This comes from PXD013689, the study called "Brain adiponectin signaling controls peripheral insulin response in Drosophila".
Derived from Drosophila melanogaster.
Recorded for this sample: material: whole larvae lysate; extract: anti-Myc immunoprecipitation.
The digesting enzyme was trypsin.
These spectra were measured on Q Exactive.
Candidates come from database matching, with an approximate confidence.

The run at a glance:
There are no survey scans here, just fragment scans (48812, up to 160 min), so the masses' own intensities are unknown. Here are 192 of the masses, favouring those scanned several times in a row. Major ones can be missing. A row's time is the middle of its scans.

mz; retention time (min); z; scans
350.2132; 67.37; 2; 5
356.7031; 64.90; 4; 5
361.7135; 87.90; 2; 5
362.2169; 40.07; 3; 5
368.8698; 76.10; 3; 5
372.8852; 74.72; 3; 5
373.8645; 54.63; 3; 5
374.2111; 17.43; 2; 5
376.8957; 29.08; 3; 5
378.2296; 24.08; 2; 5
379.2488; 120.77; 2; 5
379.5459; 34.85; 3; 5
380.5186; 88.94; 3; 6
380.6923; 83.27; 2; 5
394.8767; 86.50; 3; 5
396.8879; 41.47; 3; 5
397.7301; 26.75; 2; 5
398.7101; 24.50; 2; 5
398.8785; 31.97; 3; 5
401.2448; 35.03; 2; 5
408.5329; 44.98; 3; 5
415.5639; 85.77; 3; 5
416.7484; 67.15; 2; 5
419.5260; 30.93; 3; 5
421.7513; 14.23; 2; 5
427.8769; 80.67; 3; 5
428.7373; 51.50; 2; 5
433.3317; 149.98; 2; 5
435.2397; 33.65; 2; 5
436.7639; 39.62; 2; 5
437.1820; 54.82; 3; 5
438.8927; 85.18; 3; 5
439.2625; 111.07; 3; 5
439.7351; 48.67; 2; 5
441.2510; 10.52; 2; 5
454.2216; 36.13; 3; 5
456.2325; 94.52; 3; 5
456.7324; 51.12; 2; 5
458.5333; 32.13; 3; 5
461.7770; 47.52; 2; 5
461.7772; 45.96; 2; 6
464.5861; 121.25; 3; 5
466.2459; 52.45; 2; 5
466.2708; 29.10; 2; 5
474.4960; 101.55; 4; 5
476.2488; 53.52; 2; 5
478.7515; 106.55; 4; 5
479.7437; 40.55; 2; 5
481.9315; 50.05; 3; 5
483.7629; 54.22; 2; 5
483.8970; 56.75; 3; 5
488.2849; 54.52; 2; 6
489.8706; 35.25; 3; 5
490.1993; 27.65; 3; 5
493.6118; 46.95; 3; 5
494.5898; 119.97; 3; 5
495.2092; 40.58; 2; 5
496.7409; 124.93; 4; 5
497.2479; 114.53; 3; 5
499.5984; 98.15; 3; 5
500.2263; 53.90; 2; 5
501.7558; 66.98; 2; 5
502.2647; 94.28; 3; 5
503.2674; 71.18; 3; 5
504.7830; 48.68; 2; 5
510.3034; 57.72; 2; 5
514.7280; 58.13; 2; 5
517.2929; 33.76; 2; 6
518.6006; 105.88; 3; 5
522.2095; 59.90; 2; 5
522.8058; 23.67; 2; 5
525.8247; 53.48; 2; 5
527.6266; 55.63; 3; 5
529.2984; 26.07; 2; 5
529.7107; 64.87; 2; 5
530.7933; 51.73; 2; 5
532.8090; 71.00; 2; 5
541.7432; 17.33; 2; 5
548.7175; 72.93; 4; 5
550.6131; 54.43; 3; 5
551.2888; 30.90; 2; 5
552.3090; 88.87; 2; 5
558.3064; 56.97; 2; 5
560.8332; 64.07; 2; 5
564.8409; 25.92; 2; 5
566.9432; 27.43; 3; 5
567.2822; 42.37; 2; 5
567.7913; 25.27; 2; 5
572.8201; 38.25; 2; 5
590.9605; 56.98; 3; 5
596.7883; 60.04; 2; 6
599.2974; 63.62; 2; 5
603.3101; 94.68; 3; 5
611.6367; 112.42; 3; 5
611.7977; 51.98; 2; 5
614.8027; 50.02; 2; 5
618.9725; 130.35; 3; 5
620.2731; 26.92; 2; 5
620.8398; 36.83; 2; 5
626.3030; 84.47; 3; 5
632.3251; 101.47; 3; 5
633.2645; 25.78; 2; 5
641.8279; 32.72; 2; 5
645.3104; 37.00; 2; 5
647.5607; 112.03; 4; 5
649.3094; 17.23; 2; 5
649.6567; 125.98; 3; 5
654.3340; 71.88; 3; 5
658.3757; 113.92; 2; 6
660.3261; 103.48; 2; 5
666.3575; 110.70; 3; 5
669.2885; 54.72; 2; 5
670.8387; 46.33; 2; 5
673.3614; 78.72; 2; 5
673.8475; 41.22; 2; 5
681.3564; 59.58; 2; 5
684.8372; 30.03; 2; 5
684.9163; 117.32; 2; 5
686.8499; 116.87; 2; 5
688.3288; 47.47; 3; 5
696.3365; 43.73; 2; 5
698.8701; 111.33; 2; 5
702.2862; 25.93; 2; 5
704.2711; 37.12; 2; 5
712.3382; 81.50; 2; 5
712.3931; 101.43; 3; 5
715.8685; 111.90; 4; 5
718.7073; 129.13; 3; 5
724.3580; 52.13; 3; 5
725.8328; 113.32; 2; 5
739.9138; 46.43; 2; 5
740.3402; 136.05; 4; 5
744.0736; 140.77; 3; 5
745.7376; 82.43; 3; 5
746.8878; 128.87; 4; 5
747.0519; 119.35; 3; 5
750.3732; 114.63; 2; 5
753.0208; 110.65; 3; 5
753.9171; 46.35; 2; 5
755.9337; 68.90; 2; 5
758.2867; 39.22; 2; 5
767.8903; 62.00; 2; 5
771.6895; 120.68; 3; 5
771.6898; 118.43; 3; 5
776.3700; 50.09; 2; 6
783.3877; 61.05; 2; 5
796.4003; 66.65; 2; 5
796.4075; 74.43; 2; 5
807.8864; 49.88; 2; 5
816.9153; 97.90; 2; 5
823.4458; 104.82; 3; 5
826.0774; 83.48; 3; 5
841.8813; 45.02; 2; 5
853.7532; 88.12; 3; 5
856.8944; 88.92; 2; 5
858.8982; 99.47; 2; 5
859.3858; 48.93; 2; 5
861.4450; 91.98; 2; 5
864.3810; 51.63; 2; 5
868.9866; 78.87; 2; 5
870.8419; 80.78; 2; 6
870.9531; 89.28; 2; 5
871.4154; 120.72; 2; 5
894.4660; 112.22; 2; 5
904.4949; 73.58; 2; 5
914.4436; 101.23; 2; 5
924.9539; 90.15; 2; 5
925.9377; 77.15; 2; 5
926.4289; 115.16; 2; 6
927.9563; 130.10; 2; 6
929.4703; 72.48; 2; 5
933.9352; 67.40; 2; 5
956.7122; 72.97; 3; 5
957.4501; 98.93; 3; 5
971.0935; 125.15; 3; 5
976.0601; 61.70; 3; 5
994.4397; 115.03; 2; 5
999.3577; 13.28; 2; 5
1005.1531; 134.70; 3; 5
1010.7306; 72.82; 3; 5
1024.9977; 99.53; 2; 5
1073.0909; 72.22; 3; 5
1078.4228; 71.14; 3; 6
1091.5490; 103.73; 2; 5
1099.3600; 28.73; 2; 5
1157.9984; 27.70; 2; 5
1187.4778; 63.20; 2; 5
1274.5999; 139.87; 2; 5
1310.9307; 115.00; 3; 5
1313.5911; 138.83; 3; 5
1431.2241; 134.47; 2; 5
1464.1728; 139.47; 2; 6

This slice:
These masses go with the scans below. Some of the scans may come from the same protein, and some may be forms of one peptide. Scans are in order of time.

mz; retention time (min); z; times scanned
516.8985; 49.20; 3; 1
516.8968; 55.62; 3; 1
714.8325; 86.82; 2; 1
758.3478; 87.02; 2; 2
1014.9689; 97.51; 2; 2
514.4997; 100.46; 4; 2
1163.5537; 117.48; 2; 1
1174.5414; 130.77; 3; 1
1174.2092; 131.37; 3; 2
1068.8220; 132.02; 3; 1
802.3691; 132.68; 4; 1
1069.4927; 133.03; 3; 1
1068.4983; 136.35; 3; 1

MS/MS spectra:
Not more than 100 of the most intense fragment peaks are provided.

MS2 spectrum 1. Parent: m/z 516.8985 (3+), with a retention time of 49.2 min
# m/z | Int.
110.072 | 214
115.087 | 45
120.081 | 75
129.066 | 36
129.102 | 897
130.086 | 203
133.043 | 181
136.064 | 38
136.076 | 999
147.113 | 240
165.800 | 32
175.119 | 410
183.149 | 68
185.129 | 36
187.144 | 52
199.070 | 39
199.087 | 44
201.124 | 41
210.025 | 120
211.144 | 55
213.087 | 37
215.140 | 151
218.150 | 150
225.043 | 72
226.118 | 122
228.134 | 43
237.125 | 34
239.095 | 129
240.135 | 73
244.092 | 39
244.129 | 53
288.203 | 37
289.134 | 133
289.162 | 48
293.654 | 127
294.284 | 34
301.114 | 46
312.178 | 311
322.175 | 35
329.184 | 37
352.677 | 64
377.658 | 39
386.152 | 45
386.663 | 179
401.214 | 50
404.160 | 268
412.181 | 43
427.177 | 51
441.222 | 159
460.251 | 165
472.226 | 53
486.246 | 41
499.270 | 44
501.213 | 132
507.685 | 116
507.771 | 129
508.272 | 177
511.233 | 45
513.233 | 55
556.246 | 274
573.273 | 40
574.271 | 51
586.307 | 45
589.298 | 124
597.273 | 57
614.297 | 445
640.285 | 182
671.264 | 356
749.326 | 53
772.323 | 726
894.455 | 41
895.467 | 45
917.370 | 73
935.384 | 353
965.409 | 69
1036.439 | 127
Candidate peptides:
1. C(+57.02)KDPLYTDDEHR | 99%
Source protein: Protein smoothened (smo, P91682)
Assigned peaks: imm. H = 110.07, a_1 = 133.04, b_2-H2O++ = 136.06, imm. Y = 136.08, y_1 = 175.12, PL-CO internal = 183.15, PL internal = 211.14, DP internal = 213.09, KD internal = 244.13, b_2 = 289.13, y_2 = 312.18, y_6-H2O++ = 377.66, b_3-H2O = 386.15, y_6++ = 386.66, b_3 = 404.16, y_3 = 441.22, b_4 = 501.21, y_4 = 556.25, y_9++ = 573.27, b_5-NH3 = 597.27, b_5 = 614.30, y_6 = 772.32, y_7-H2O = 917.37, y_7 = 935.38
Probably mixed in: LEKDNAIDKADTC(+57.02)ENQAK (4+, m/z 516.50): y_1 = 147.11, y_2 = 218.15, y_4 = 460.25, y_5 = 589.30, y_6 = 749.33, y_9 = 1036.44

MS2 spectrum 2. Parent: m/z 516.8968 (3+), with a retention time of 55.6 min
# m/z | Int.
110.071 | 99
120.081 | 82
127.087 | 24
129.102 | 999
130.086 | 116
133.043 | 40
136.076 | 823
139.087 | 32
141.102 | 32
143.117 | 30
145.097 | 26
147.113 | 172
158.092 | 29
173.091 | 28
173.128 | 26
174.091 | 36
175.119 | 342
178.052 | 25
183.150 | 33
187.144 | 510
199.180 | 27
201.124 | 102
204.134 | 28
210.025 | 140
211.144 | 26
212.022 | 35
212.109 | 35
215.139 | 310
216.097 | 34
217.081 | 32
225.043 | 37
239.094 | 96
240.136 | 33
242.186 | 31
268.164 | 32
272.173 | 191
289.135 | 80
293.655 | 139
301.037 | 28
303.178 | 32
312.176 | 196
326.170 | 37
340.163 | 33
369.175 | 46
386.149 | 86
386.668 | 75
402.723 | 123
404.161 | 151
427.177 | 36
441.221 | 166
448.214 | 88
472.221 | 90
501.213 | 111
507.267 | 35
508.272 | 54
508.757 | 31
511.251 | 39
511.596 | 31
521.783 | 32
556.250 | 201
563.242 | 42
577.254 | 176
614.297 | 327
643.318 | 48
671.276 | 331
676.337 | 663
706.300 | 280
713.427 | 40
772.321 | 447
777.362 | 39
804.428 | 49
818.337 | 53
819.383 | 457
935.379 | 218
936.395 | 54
Same precursor as scan 1, but 6 min later. Shared peaks include that scan's b_5, y_1, y_2, y_3, y_4, y_6, y_6++ and y_7.
Candidate peptides:
1. C(+57.02)KDPLYTDDEHR | 99%
Source protein: Protein smoothened (smo, P91682)
Assigned peaks: imm. H = 110.07, a_1 = 133.04, imm. Y = 136.08, y_1-NH3 = 158.09, y_1 = 175.12, y_3-H2O++ = 212.11, b_2 = 289.14, y_2 = 312.18, DPL internal = 326.17, b_3-H2O = 386.15, y_6++ = 386.67, b_3 = 404.16, y_3 = 441.22, b_4 = 501.21, y_4 = 556.25, b_5 = 614.30, y_5 = 671.28, y_6 = 772.32, b_6 = 777.36, y_7 = 935.38

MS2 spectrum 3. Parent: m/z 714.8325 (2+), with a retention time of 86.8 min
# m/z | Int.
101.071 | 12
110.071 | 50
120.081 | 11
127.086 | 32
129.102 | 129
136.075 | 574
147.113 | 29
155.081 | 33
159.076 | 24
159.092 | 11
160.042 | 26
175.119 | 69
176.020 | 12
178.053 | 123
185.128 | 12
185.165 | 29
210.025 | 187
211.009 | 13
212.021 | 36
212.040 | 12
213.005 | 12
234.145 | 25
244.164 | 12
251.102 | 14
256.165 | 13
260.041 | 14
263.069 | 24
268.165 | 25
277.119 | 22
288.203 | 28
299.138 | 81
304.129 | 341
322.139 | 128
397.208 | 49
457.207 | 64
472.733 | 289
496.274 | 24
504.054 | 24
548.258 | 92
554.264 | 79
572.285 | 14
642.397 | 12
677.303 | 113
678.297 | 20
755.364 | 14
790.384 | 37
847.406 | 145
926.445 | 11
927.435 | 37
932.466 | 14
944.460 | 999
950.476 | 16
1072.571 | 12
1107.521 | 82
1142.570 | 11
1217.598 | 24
Candidate peptides:
1. ASYYPGIEGC(+57.02)GVR | 99%
Source protein: Protein smoothened (smo, P91682)
Assigned peaks: PG-CO internal = 127.09, imm. Y = 136.08, PG internal = 155.08, b_2 = 159.08, y_1 = 175.12, SY internal = 251.10, PGI internal = 268.17, b_3-H2O = 304.13, b_3 = 322.14, PGIE internal = 397.21, y_9++ = 472.73, y_5 = 548.26, y_10++ = 554.26, y_6 = 677.30, y_7 = 790.38, y_8 = 847.41, y_9-H2O = 926.45, y_9-NH3 = 927.44, y_9 = 944.46, y_10 = 1107.52

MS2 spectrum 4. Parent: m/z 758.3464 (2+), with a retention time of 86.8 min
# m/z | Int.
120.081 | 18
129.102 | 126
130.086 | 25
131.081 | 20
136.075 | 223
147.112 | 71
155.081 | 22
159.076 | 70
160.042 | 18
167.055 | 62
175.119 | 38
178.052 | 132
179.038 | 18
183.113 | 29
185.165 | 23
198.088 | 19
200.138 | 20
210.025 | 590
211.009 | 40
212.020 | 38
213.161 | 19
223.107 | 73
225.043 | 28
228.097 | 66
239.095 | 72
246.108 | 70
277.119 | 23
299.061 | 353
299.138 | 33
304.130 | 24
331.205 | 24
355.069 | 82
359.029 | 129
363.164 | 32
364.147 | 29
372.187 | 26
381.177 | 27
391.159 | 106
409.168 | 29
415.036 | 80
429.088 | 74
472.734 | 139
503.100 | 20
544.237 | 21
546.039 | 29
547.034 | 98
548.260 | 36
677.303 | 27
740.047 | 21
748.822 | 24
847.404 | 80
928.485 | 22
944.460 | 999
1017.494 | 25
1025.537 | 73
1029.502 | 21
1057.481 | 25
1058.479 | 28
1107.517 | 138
Against scan 3, the neutral mass is about 87.03 Da heavier. Shared peaks include scan 3's y_1, y_5, y_6, y_8, y_9, y_9++ and y_10. Shifted by that mass: scan 3's b_2 to 246.11 (b_3 here), b_3 to 409.17 (b_4 here).
Candidate peptides:
1. SASYYPGIEGC(+57.02)GVR | 99%
Source protein: Protein smoothened (smo, P91682)
Assigned peaks: a_2 = 131.08, imm. Y = 136.08, PG internal = 155.08, b_2 = 159.08, y_1 = 175.12, b_3-H2O = 228.10, b_3 = 246.11, y_3 = 331.21, a_4 = 381.18, b_4-H2O = 391.16, b_4 = 409.17, y_9++ = 472.73, y_5 = 548.26, y_6 = 677.30, y_8 = 847.40, y_9 = 944.46, y_10 = 1107.52

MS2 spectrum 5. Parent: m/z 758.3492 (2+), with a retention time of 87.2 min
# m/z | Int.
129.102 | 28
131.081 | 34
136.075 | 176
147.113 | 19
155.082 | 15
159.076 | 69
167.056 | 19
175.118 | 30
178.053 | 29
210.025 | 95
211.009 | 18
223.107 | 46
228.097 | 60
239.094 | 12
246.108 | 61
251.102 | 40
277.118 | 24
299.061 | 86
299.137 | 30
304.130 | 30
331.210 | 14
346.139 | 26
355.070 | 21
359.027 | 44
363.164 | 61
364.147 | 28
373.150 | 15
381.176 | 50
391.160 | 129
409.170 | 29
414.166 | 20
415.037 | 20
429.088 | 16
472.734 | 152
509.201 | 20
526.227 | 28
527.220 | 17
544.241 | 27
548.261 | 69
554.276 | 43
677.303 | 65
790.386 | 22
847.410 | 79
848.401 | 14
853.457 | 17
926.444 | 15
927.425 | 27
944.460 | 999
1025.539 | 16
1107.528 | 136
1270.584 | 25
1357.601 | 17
Same precursor as scan 4 and at about the same time. The peaks in common include that scan's y_1, y_3, y_5, y_6, y_8, y_9, y_9++ and y_10.
Candidate peptides:
1. SASYYPGIEGC(+57.02)GVR | 99%
Source protein: Protein smoothened (smo, P91682)
Assigned peaks: a_2 = 131.08, imm. Y = 136.08, PG internal = 155.08, b_2 = 159.08, y_1 = 175.12, SY-CO internal = 223.11, b_3-H2O = 228.10, b_3 = 246.11, SY internal = 251.10, y_3 = 331.21, a_4 = 381.18, b_4-H2O = 391.16, b_4 = 409.17, SYY internal = 414.17, y_9++ = 472.73, y_5 = 548.26, y_6 = 677.30, y_7 = 790.39, y_8 = 847.41, y_9-H2O = 926.44, y_9-NH3 = 927.43, y_9 = 944.46, y_10 = 1107.53, y_11 = 1270.58

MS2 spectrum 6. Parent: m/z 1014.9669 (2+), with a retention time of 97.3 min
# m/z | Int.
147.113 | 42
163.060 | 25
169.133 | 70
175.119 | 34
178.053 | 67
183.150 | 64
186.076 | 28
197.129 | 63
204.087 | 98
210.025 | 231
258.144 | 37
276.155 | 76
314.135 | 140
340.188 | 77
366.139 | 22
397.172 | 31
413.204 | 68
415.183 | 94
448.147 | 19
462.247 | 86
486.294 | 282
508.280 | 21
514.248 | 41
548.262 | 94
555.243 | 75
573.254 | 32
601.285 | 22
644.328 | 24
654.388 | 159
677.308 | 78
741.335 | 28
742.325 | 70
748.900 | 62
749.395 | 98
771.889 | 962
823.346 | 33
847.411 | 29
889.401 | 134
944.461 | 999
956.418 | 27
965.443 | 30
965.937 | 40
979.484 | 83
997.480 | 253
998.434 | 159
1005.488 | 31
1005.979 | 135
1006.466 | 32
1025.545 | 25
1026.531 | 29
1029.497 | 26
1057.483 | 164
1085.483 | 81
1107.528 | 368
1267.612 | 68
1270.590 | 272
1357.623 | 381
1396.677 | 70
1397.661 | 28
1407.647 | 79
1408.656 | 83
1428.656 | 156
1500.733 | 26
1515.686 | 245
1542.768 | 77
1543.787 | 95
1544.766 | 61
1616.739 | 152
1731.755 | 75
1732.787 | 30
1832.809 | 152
Against scan 5, this peptide measures about 513.24 Da heavier. Recurring here: that scan's y_1, y_5, y_6, y_8, y_9, y_10 and y_11.
Candidate peptides:
1. VPTDTSASYYPGIEGC(+57.02)GVR | 99%
Source protein: Protein smoothened (smo, P91682)
Assigned peaks: a_2 = 169.13, y_1 = 175.12, b_2 = 197.13, PTD internal = 314.14, b_4 = 413.20, PTDT internal = 415.18, b_5 = 514.25, y_5 = 548.26, PTDTSA internal = 573.25, b_6 = 601.29, y_6 = 677.31, b_8-H2O = 741.34, y_8 = 847.41, y_9 = 944.46, y_18++ = 965.44, y_18++ M+1 = 965.94, prec-NH3++ = 1006.47, a_10 = 1057.48, b_10 = 1085.48, y_10 = 1107.53, y_11 = 1270.59, y_12 = 1357.62, y_13 = 1428.66, y_14 = 1515.69, y_15 = 1616.74, y_16 = 1731.76, y_17 = 1832.81

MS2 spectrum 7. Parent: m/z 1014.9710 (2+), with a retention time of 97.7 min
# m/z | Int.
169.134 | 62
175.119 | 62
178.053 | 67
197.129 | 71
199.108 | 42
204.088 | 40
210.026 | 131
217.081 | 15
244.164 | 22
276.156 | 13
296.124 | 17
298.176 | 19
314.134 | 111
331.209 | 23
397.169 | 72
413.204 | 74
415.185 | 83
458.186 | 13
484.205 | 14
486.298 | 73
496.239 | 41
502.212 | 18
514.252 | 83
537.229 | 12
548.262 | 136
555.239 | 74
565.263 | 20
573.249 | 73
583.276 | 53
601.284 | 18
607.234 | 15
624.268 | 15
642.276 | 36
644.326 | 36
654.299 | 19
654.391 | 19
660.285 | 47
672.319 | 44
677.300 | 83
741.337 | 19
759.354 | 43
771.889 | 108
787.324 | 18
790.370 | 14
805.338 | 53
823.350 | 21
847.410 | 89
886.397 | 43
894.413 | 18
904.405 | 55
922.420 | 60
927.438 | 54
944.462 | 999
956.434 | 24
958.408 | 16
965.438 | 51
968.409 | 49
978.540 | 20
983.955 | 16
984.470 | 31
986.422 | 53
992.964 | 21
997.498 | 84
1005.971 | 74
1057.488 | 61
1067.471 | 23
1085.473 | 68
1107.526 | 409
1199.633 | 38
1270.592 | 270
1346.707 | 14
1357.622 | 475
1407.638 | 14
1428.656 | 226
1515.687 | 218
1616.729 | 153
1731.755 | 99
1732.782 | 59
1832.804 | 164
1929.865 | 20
The same precursor as scan 6 and at about the same time. Shared peaks include scan 6's y_11, y_12, y_13, y_14, y_15, y_16, y_17 and y_18++.
Candidate peptides:
1. VPTDTSASYYPGIEGC(+57.02)GVR | 99%
Source protein: Protein smoothened (smo, P91682)
Assigned peaks: a_2 = 169.13, y_1 = 175.12, b_2 = 197.13, PT internal = 199.11, TD internal = 217.08, PTD-H2O internal = 296.12, b_3 = 298.18, PTD internal = 314.13, y_3 = 331.21, b_4 = 413.20, PTDT internal = 415.19, b_5-H2O = 496.24, PTDTS internal = 502.21, b_5 = 514.25, y_5 = 548.26, PTDTSA internal = 573.25, b_6-H2O = 583.28, b_6 = 601.28, a_7 = 644.33, b_7 = 672.32, y_6 = 677.30, b_8-H2O = 741.34, b_8 = 759.35, y_8 = 847.41, b_9-H2O = 904.41, b_9 = 922.42, y_9-NH3 = 927.44, y_9 = 944.46, y_18-H2O++ = 956.43, y_18++ = 965.44, prec-H2O++ = 1005.97, a_10 = 1057.49, b_10-H2O = 1067.47, b_10 = 1085.47, y_10 = 1107.53, y_11 = 1270.59, y_12 = 1357.62, y_13 = 1428.66, y_14 = 1515.69, y_15 = 1616.73, y_16 = 1731.76, y_17 = 1832.80, y_18 = 1929.87

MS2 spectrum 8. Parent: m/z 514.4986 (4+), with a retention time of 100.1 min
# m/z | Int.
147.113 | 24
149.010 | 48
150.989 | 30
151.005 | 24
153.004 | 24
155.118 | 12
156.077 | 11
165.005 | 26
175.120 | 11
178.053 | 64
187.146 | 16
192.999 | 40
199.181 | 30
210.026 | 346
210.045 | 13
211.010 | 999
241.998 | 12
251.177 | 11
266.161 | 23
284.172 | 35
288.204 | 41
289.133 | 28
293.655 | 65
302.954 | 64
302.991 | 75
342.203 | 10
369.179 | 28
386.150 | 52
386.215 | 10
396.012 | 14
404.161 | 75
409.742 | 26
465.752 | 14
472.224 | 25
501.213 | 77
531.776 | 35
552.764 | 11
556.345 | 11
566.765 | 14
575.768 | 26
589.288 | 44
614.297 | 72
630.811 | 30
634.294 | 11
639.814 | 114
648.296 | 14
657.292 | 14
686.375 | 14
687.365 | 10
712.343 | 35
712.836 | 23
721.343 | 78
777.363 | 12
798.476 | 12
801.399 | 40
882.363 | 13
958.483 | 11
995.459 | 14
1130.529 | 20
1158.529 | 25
Against scan 1, the neutral mass is about 506.29 Da heavier. Shared peaks include scan 1's b_2, b_3, b_4 and b_5. Shifted by that mass, divided by the ion's charge: that scan's y_6++ to 639.81 (y_10++ here).
Candidate peptides:
1. C(+57.02)KDPLYTDDEHRQIHK | 99%
Source protein: Protein smoothened (smo, P91682)
Assigned peaks: y_1 = 147.11, y_2-H2O = 266.16, y_2 = 284.17, b_2 = 289.13, b_3-H2O = 386.15, b_3 = 404.16, y_6++ = 409.74, y_7-NH3++ = 465.75, b_4 = 501.21, y_8++ = 531.78, y_9++ = 589.29, b_5 = 614.30, y_10-H2O++ = 630.81, y_10++ = 639.81, y_11-H2O++ = 712.34, y_11-NH3++ = 712.84, y_11++ = 721.34, b_6 = 777.36

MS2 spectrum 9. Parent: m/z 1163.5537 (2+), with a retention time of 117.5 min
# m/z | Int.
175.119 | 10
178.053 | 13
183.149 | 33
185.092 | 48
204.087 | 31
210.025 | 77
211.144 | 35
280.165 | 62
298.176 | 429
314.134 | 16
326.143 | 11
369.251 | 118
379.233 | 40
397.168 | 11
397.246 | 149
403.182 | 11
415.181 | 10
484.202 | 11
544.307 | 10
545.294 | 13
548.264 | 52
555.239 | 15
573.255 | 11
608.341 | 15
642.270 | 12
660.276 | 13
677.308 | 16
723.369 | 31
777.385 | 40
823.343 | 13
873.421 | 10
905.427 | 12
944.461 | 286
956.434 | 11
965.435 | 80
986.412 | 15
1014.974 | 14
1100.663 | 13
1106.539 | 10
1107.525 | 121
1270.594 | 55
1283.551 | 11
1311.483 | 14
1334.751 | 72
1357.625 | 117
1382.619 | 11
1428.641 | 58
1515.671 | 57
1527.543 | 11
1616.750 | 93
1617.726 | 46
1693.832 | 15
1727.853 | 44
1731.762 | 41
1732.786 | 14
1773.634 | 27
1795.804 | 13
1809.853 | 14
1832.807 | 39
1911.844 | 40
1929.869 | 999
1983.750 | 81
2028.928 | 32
Relative to scan 7, the neutral mass is about 297.17 Da heavier. Recurring here: scan 7's y_12, y_13, y_14, y_15, y_16, y_17, y_18 and y_18++.
Candidate peptides:
1. SPLVPTDTSASYYPGIEGC(+57.02)GVR | 99%
Source protein: Protein smoothened (smo, P91682)
Assigned peaks: y_1 = 175.12, PL-CO internal = 183.15, b_2 = 185.09, PL internal = 211.14, b_3-H2O = 280.17, b_3 = 298.18, PTD internal = 314.13, a_4 = 369.25, b_4-H2O = 379.23, b_4 = 397.25, PTDT internal = 415.18, y_5 = 548.26, PTDTSA internal = 573.26, y_6-NH3 = 660.28, y_6 = 677.31, y_9 = 944.46, y_18-H2O++ = 956.43, y_18++ = 965.44, y_19++ = 1014.97, y_10 = 1107.53, y_11 = 1270.59, y_12 = 1357.63, y_13 = 1428.64, y_14 = 1515.67, y_15 = 1616.75, y_16 = 1731.76, y_17 = 1832.81, y_18-H2O = 1911.84, y_18 = 1929.87, y_19 = 2028.93

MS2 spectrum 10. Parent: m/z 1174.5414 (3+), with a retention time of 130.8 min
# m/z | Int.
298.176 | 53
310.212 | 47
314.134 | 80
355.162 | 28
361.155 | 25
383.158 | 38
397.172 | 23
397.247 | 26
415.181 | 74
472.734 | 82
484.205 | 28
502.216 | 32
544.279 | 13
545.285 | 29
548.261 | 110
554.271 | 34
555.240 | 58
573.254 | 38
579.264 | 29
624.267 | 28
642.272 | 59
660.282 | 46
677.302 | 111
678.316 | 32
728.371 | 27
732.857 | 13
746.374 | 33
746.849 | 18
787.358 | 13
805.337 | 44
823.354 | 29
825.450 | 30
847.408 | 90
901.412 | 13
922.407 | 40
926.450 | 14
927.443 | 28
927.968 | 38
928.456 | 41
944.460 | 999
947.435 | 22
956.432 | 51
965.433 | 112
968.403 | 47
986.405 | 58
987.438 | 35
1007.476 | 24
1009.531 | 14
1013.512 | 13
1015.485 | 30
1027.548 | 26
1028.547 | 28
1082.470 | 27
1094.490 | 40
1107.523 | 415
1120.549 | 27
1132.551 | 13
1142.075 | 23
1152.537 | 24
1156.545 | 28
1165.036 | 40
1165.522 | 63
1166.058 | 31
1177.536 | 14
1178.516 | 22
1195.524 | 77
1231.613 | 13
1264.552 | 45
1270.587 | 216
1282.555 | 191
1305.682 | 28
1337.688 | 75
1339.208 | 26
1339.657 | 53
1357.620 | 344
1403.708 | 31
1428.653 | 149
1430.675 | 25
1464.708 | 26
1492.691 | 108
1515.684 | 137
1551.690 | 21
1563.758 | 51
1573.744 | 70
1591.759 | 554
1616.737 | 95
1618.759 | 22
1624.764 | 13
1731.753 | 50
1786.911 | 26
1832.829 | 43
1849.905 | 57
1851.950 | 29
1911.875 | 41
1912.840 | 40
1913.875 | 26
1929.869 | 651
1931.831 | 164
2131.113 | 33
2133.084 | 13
Candidate peptides:
1. GMKFN(+0.98)GTGQC(+57.02)LSPLVPTDTSASYYPGIEGC(+57.02)GVR picked at isotope +1 | 90%
Source protein: Protein smoothened (smo, P91682)
Assigned peaks: LSP internal = 298.18, PLV internal = 310.21, PTD internal = 314.13, C(+57.02)LS internal = 361.16, SPLV internal = 397.25, PTDT internal = 415.18, y_9++ = 472.73, PTDTS internal = 502.22, y_5 = 548.26, y_10++ = 554.27, PTDTSA internal = 573.25, b_5 = 579.26, y_6-NH3 = 660.28, y_6 = 677.30, b_14++ = 746.85, y_8 = 847.41, b_9 = 922.41, y_9-H2O = 926.45, y_9-NH3 = 927.44, y_9 = 944.46, y_18-H2O++ = 956.43, y_18++ = 965.43, y_10 = 1107.52, b_11 = 1195.52, b_12-H2O = 1264.55, y_11 = 1270.59, b_12 = 1282.56, y_12 = 1357.62, y_13 = 1428.65, b_14 = 1492.69, y_14 = 1515.68, a_15 = 1563.76, b_15-H2O = 1573.74, b_15 = 1591.76, y_15 = 1616.74, y_16 = 1731.75, y_18-NH3 = 1912.84, y_18 = 1929.87

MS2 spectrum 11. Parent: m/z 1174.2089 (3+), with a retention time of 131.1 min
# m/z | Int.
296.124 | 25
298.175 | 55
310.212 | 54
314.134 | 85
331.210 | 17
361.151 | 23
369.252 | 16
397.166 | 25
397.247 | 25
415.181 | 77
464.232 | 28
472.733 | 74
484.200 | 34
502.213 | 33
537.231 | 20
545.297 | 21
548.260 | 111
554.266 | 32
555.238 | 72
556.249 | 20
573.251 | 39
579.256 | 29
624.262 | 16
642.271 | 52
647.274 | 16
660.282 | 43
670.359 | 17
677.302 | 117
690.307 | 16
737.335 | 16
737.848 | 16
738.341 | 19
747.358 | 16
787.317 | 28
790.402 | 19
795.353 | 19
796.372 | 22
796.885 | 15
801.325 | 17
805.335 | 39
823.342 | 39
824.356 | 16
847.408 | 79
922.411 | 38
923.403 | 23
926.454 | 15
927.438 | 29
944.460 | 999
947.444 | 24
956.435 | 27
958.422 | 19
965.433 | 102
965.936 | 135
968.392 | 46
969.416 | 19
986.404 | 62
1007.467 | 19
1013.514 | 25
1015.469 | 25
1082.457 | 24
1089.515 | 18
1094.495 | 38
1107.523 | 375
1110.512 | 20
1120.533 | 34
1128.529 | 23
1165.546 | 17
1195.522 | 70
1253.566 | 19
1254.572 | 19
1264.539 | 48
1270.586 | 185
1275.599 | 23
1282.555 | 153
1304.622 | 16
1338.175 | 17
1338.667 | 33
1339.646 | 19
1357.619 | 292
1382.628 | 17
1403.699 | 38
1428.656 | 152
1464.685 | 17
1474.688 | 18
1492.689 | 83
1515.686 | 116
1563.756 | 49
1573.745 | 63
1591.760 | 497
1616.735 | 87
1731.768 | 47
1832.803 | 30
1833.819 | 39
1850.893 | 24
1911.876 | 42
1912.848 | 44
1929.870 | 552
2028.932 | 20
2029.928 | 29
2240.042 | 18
Compared with scan 9, the neutral mass is about 1194.51 Da heavier. The peaks in common include scan 9's y_13, y_14, y_15, y_16, y_17, y_18, y_18++ and y_19. Shifted by that mass: scan 9's b_3 to 1492.69 (b_14 here), b_4 to 1591.76 (b_15 here).
Candidate peptides:
1. GMKFN(+0.98)GTGQC(+57.02)LSPLVPTDTSASYYPGIEGC(+57.02)GVR | 98%
Source protein: Protein smoothened (smo, P91682)
Assigned peaks: PTD-H2O internal = 296.12, LSP internal = 298.18, PLV internal = 310.21, PTD internal = 314.13, y_3 = 331.21, C(+57.02)LS internal = 361.15, SPLV internal = 397.25, PTDT internal = 415.18, b_4 = 464.23, y_9++ = 472.73, PTDTS internal = 502.21, y_5 = 548.26, y_10++ = 554.27, PTDTSA internal = 573.25, b_5 = 579.26, y_6-NH3 = 660.28, y_6 = 677.30, b_13++ = 690.31, b_7 = 737.34, b_14-H2O++ = 737.85, b_14-NH3++ = 738.34, y_8 = 847.41, b_9 = 922.41, y_9-H2O = 926.45, y_9-NH3 = 927.44, y_9 = 944.46, y_18-H2O++ = 956.44, y_18++ = 965.43, y_18++ M+1 = 965.94, y_10-H2O = 1089.52, y_10 = 1107.52, b_11 = 1195.52, y_11-NH3 = 1253.57, y_11-NH3 M+1 = 1254.57, b_12-H2O = 1264.54, y_11 = 1270.59, b_12 = 1282.56, y_12 = 1357.62, y_13 = 1428.66, b_14-H2O = 1474.69, b_14 = 1492.69, y_14 = 1515.69, a_15 = 1563.76, b_15-H2O = 1573.75, b_15 = 1591.76, y_15 = 1616.74, y_16 = 1731.77, y_17 = 1832.80, y_17 M+1 = 1833.82, y_18-NH3 = 1912.85, y_18 = 1929.87, y_19 = 2028.93, y_19 M+1 = 2029.93

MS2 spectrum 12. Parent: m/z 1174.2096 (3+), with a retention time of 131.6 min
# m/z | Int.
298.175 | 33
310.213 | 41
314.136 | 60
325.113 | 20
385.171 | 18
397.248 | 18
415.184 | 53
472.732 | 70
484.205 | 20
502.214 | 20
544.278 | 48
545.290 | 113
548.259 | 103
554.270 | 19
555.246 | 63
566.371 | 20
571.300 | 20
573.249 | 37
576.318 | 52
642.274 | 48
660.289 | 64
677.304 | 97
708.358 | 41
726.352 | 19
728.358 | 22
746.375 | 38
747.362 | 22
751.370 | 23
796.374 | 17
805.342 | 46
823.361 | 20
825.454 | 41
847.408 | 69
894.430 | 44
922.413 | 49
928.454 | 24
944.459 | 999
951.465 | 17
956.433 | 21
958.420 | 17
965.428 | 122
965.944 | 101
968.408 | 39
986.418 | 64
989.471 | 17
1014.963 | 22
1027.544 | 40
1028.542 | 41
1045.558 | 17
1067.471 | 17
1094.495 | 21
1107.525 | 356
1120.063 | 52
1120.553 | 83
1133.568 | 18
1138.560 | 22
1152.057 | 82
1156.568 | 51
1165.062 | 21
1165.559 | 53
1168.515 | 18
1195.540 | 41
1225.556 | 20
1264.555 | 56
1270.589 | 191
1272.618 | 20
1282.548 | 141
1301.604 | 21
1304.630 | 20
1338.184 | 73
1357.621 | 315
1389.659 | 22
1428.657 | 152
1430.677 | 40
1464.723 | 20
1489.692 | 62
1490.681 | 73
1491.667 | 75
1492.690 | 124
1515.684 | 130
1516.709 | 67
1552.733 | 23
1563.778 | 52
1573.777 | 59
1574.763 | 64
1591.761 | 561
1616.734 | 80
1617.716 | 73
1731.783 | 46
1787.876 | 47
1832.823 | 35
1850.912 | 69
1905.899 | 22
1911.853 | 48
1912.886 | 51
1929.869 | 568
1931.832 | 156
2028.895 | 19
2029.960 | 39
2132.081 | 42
Same precursor as scan 11 and at about the same time. Recurring here: scan 11's y_13, y_14, y_15, y_16, y_17, y_18, y_18++ and y_19.
Candidate peptides:
1. GMKFN(+0.98)GTGQC(+57.02)LSPLVPTDTSASYYPGIEGC(+57.02)GVR | 85%
2. something unlisted | 15%
Source protein: Protein smoothened (smo, P91682)
Assigned peaks: LSP internal = 298.18, PLV internal = 310.21, PTD internal = 314.14, SPLV internal = 397.25, PTDT internal = 415.18, y_9++ = 472.73, PTDTS internal = 502.21, y_5 = 548.26, y_10++ = 554.27, PTDTSA internal = 573.25, y_6-NH3 = 660.29, y_6 = 677.30, b_15++ = 796.37, y_8 = 847.41, b_9 = 922.41, y_9 = 944.46, y_18-H2O++ = 956.43, y_18++ = 965.43, y_19++ = 1014.96, y_10 = 1107.53, prec-NH3+++ = 1168.52, b_11 = 1195.54, b_12-H2O = 1264.56, y_11 = 1270.59, b_12 = 1282.55, y_12 = 1357.62, y_13 = 1428.66, b_14 = 1492.69, y_14 = 1515.68, b_15-H2O = 1573.78, b_15 = 1591.76, y_15 = 1616.73, y_16 = 1731.78, y_17 = 1832.82, y_18-H2O = 1911.85, y_18 = 1929.87, y_19 = 2028.90

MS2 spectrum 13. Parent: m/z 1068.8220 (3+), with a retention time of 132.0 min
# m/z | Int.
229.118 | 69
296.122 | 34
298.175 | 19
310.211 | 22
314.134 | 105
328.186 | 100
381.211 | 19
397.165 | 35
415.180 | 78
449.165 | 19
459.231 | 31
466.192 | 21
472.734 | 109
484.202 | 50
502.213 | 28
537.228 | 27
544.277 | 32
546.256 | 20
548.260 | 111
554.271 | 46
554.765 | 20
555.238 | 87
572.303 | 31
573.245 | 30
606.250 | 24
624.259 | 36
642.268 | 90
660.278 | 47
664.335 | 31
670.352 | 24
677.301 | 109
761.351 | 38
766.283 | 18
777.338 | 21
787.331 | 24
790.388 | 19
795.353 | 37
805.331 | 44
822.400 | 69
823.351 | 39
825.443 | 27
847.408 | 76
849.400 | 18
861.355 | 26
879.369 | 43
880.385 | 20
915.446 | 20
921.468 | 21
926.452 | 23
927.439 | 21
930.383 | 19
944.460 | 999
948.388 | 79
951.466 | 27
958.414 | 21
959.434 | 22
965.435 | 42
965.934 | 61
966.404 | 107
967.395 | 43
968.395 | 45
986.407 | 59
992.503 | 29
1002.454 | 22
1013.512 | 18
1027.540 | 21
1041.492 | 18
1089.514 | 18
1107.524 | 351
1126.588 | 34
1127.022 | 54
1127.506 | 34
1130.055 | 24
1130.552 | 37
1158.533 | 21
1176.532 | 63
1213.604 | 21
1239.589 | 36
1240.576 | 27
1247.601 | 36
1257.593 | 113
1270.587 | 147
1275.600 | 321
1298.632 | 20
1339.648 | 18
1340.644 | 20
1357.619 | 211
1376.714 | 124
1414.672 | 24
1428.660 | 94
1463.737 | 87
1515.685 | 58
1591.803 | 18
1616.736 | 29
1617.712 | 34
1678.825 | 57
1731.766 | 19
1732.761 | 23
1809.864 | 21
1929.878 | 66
Compared with scan 11, the neutral mass is about 316.16 Da lighter. Recurring here: scan 11's y_11, y_12, y_13, y_14, y_15, y_16, y_18 and y_18++. Moved by the same mass: that scan's b_9 to 606.25 (b_6 here), b_11 to 879.37 (b_8 here), b_12 to 966.40 (b_9 here), b_14 to 1176.53 (b_11 here), b_15 to 1275.60 (b_12 here).
Candidate peptides:
1. FN(+0.98)GTGQC(+57.02)LSPLVPTDTSASYYPGIEGC(+57.02)GVR | 90%
Source protein: Protein smoothened (smo, P91682)
Assigned peaks: PTD-H2O internal = 296.12, LSP internal = 298.18, PLV internal = 310.21, PTD internal = 314.13, PTDT internal = 415.18, y_9++ = 472.73, PTDTS internal = 502.21, y_5 = 548.26, y_10++ = 554.27, b_6 = 606.25, y_6-NH3 = 660.28, y_6 = 677.30, b_7 = 766.28, y_7 = 790.39, y_8 = 847.41, b_8-H2O = 861.36, b_8 = 879.37, y_9-H2O = 926.45, y_9-NH3 = 927.44, y_9 = 944.46, b_9-H2O = 948.39, y_18++ = 965.44, y_18++ M+1 = 965.93, b_9 = 966.40, y_10-H2O = 1089.51, y_10 = 1107.52, b_11-H2O = 1158.53, b_11 = 1176.53, a_12 = 1247.60, b_12-H2O = 1257.59, y_11 = 1270.59, b_12 = 1275.60, y_12 = 1357.62, y_13 = 1428.66, y_14 = 1515.69, y_15 = 1616.74, y_16 = 1731.77, y_16 M+1 = 1732.76, y_18 = 1929.88

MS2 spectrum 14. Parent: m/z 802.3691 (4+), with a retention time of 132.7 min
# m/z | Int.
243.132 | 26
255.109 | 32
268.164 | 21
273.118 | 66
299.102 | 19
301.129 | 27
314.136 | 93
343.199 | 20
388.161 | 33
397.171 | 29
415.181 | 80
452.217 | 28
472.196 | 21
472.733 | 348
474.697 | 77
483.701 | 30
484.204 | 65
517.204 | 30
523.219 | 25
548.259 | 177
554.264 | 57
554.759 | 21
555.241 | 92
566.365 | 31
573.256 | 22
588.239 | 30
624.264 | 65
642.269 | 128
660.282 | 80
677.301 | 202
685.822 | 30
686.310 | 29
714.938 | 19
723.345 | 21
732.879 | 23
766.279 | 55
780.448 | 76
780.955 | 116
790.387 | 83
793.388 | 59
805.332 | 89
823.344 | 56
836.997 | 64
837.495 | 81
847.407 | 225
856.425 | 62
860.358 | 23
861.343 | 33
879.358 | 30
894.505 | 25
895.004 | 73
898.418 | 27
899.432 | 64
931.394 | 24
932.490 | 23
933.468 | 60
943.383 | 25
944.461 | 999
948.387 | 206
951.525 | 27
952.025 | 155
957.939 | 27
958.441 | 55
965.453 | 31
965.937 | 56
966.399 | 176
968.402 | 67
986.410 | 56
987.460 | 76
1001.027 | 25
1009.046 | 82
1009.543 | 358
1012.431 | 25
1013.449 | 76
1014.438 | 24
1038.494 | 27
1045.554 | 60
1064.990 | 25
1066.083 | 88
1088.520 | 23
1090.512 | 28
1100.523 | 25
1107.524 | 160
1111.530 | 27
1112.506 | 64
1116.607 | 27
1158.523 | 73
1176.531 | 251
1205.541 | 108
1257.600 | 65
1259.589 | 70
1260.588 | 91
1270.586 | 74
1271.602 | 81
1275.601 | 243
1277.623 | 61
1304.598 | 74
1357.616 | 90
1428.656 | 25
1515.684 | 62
Candidate peptides:
1. FN(+0.98)GTGQC(+57.02)LSPLVPTDTSASYYPGIEGC(+57.02)GVR picked at isotope +2 | 80%
2. FNGTGQ(+0.98)C(+57.02)LSPLVPTDTSASYYPGIEGC(+57.02)GVR picked at isotope +2 | 10%
Source protein: Protein smoothened (smo, P91682)
Assigned peaks (first sequence): IE internal = 243.13, PGI internal = 268.16, PTD internal = 314.14, PTDT internal = 415.18, y_9++ = 472.73, y_5 = 548.26, y_10++ = 554.26, b_6-H2O = 588.24, y_6-NH3 = 660.28, y_6 = 677.30, b_7 = 766.28, y_7 = 790.39, y_8 = 847.41, b_8 = 879.36, y_9 = 944.46, b_9-H2O = 948.39, b_9 = 966.40, y_10 = 1107.52, y_21-NH3++ = 1111.53, b_11-H2O = 1158.52, b_11 = 1176.53, b_12-H2O = 1257.60, y_11 = 1270.59, b_12 = 1275.60, y_12 = 1357.62, y_13 = 1428.66, y_14 = 1515.68

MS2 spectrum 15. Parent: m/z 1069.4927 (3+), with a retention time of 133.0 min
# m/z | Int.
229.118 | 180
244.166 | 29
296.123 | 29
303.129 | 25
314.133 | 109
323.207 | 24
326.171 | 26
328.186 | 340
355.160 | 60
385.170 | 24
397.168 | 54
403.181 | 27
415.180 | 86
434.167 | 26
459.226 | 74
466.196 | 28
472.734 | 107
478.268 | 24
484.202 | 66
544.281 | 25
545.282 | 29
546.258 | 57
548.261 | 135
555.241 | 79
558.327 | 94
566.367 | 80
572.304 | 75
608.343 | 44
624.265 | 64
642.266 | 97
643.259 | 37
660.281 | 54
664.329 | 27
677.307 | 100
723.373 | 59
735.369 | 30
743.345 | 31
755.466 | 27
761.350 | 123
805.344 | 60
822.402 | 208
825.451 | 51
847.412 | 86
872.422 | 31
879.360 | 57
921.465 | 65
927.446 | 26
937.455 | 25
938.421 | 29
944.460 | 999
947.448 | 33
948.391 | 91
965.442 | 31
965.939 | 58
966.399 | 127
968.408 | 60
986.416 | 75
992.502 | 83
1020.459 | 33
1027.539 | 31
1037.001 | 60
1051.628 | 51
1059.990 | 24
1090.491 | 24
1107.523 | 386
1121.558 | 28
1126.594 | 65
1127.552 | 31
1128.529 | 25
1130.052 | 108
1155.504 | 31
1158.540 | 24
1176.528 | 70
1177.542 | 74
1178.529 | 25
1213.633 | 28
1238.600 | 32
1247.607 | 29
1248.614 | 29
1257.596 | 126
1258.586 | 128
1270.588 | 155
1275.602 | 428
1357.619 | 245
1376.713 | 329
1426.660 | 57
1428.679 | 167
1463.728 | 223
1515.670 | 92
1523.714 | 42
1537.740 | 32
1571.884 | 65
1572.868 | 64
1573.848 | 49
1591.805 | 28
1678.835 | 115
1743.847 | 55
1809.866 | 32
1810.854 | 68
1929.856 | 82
Candidate peptides:
1. FN(+0.98)GTGQC(+57.02)LSPLVPTDTSASYYPGIEGC(+57.02)GVR picked at isotope +2 | 85%
2. something unlisted | 15%
Source protein: Protein smoothened (smo, P91682)
Assigned peaks: PTD-H2O internal = 296.12, PTD internal = 314.13, PTDT internal = 415.18, y_9++ = 472.73, y_5 = 548.26, y_6-NH3 = 660.28, y_6 = 677.31, y_8 = 847.41, b_8 = 879.36, y_9-NH3 = 927.45, y_9 = 944.46, b_9-H2O = 948.39, y_18++ = 965.44, y_18++ M+1 = 965.94, b_9 = 966.40, y_10-NH3 = 1090.49, y_10 = 1107.52, b_11-H2O = 1158.54, b_11 = 1176.53, a_12 = 1247.61, a_12 M+1 = 1248.61, b_12-H2O = 1257.60, b_12-NH3 = 1258.59, y_11 = 1270.59, b_12 = 1275.60, y_12 = 1357.62, y_13 = 1428.68, y_14 = 1515.67, y_18 = 1929.86

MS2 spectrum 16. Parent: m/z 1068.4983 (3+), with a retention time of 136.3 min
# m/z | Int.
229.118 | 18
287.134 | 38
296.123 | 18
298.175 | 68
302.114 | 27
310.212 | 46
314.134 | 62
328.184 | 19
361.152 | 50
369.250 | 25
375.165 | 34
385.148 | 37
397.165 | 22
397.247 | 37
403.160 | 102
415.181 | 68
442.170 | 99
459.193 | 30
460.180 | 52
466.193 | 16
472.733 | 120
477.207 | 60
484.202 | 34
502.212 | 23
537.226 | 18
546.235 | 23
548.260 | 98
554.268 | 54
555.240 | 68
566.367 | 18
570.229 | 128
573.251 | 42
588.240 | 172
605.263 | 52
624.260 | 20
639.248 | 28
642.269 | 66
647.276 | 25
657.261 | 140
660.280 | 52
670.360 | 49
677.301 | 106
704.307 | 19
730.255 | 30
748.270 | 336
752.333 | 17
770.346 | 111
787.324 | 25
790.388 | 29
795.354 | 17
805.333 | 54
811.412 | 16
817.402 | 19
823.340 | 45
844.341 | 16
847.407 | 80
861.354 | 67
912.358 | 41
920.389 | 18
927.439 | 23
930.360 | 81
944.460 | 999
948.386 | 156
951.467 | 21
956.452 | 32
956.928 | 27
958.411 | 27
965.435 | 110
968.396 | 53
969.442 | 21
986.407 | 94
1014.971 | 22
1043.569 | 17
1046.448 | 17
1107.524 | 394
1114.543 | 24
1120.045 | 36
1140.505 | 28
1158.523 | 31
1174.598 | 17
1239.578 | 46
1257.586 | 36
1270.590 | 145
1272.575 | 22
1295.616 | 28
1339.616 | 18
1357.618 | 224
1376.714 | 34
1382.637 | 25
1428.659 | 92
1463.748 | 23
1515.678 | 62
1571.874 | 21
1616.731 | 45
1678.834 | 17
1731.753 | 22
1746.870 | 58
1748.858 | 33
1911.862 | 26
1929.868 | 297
Against scan 13, this peptide measures about 0.97 Da lighter. Shared peaks include that scan's y_11, y_12, y_13, y_14, y_15, y_16, y_18 and y_18++.
Candidate peptides:
1. FNGTGQC(+57.02)LSPLVPTDTSASYYPGIEGC(+57.02)GVR | 95%
Source protein: Protein smoothened (smo, P91682)
Assigned peaks: TGQ internal = 287.13, PTD-H2O internal = 296.12, LSP internal = 298.18, b_3-NH3 = 302.11, PLV internal = 310.21, PTD internal = 314.13, C(+57.02)LS internal = 361.15, SPLV internal = 397.25, b_4-NH3 = 403.16, PTDT internal = 415.18, b_5-H2O = 459.19, b_5-NH3 = 460.18, y_9++ = 472.73, b_5 = 477.21, PTDTS internal = 502.21, y_5 = 548.26, y_10++ = 554.27, PTDTSA internal = 573.25, b_6-NH3 = 588.24, b_6 = 605.26, y_6-NH3 = 660.28, y_6 = 677.30, b_7-NH3 = 748.27, y_7 = 790.39, y_8 = 847.41, b_8-NH3 = 861.35, y_9-NH3 = 927.44, y_9 = 944.46, b_9-NH3 = 948.39, y_18-NH3++ = 956.93, y_18++ = 965.44, y_19++ = 1014.97, y_10 = 1107.52, y_21++ = 1120.05, b_11-NH3 = 1158.52, b_12-NH3 = 1257.59, y_11 = 1270.59, y_12-H2O = 1339.62, y_12 = 1357.62, y_13 = 1428.66, y_14 = 1515.68, y_15 = 1616.73, y_16 = 1731.75, y_18-H2O = 1911.86, y_18 = 1929.87

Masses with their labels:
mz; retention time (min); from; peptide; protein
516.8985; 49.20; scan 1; C(+57.02)KDPLYTDDEHR; smo
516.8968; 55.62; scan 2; C(+57.02)KDPLYTDDEHR; smo
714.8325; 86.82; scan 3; ASYYPGIEGC(+57.02)GVR; smo
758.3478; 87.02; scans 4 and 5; SASYYPGIEGC(+57.02)GVR; smo
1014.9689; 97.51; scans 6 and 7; VPTDTSASYYPGIEGC(+57.02)GVR; smo
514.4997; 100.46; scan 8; C(+57.02)KDPLYTDDEHRQIHK; smo
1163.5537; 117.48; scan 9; SPLVPTDTSASYYPGIEGC(+57.02)GVR; smo
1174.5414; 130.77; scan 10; GMKFN(+0.98)GTGQC(+57.02)LSPLVPTDTSASYYPGIEGC(+57.02)GVR picked at isotope +1; smo
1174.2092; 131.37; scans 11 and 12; GMKFN(+0.98)GTGQC(+57.02)LSPLVPTDTSASYYPGIEGC(+57.02)GVR; smo
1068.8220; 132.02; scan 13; FN(+0.98)GTGQC(+57.02)LSPLVPTDTSASYYPGIEGC(+57.02)GVR; smo
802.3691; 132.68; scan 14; FN(+0.98)GTGQC(+57.02)LSPLVPTDTSASYYPGIEGC(+57.02)GVR picked at isotope +2 (uncertain); smo
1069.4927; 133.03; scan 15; FN(+0.98)GTGQC(+57.02)LSPLVPTDTSASYYPGIEGC(+57.02)GVR picked at isotope +2; smo
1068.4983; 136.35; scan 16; FNGTGQC(+57.02)LSPLVPTDTSASYYPGIEGC(+57.02)GVR; smo

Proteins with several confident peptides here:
- Scans 1, 2, 3, 4, 5, 6, 7, 8, 9, 10, 11, 12, 13, 14, 15 and 16: 8 peptides of Protein smoothened (smo, P91682). These scans cover residues 209-257 of its 1036 residues.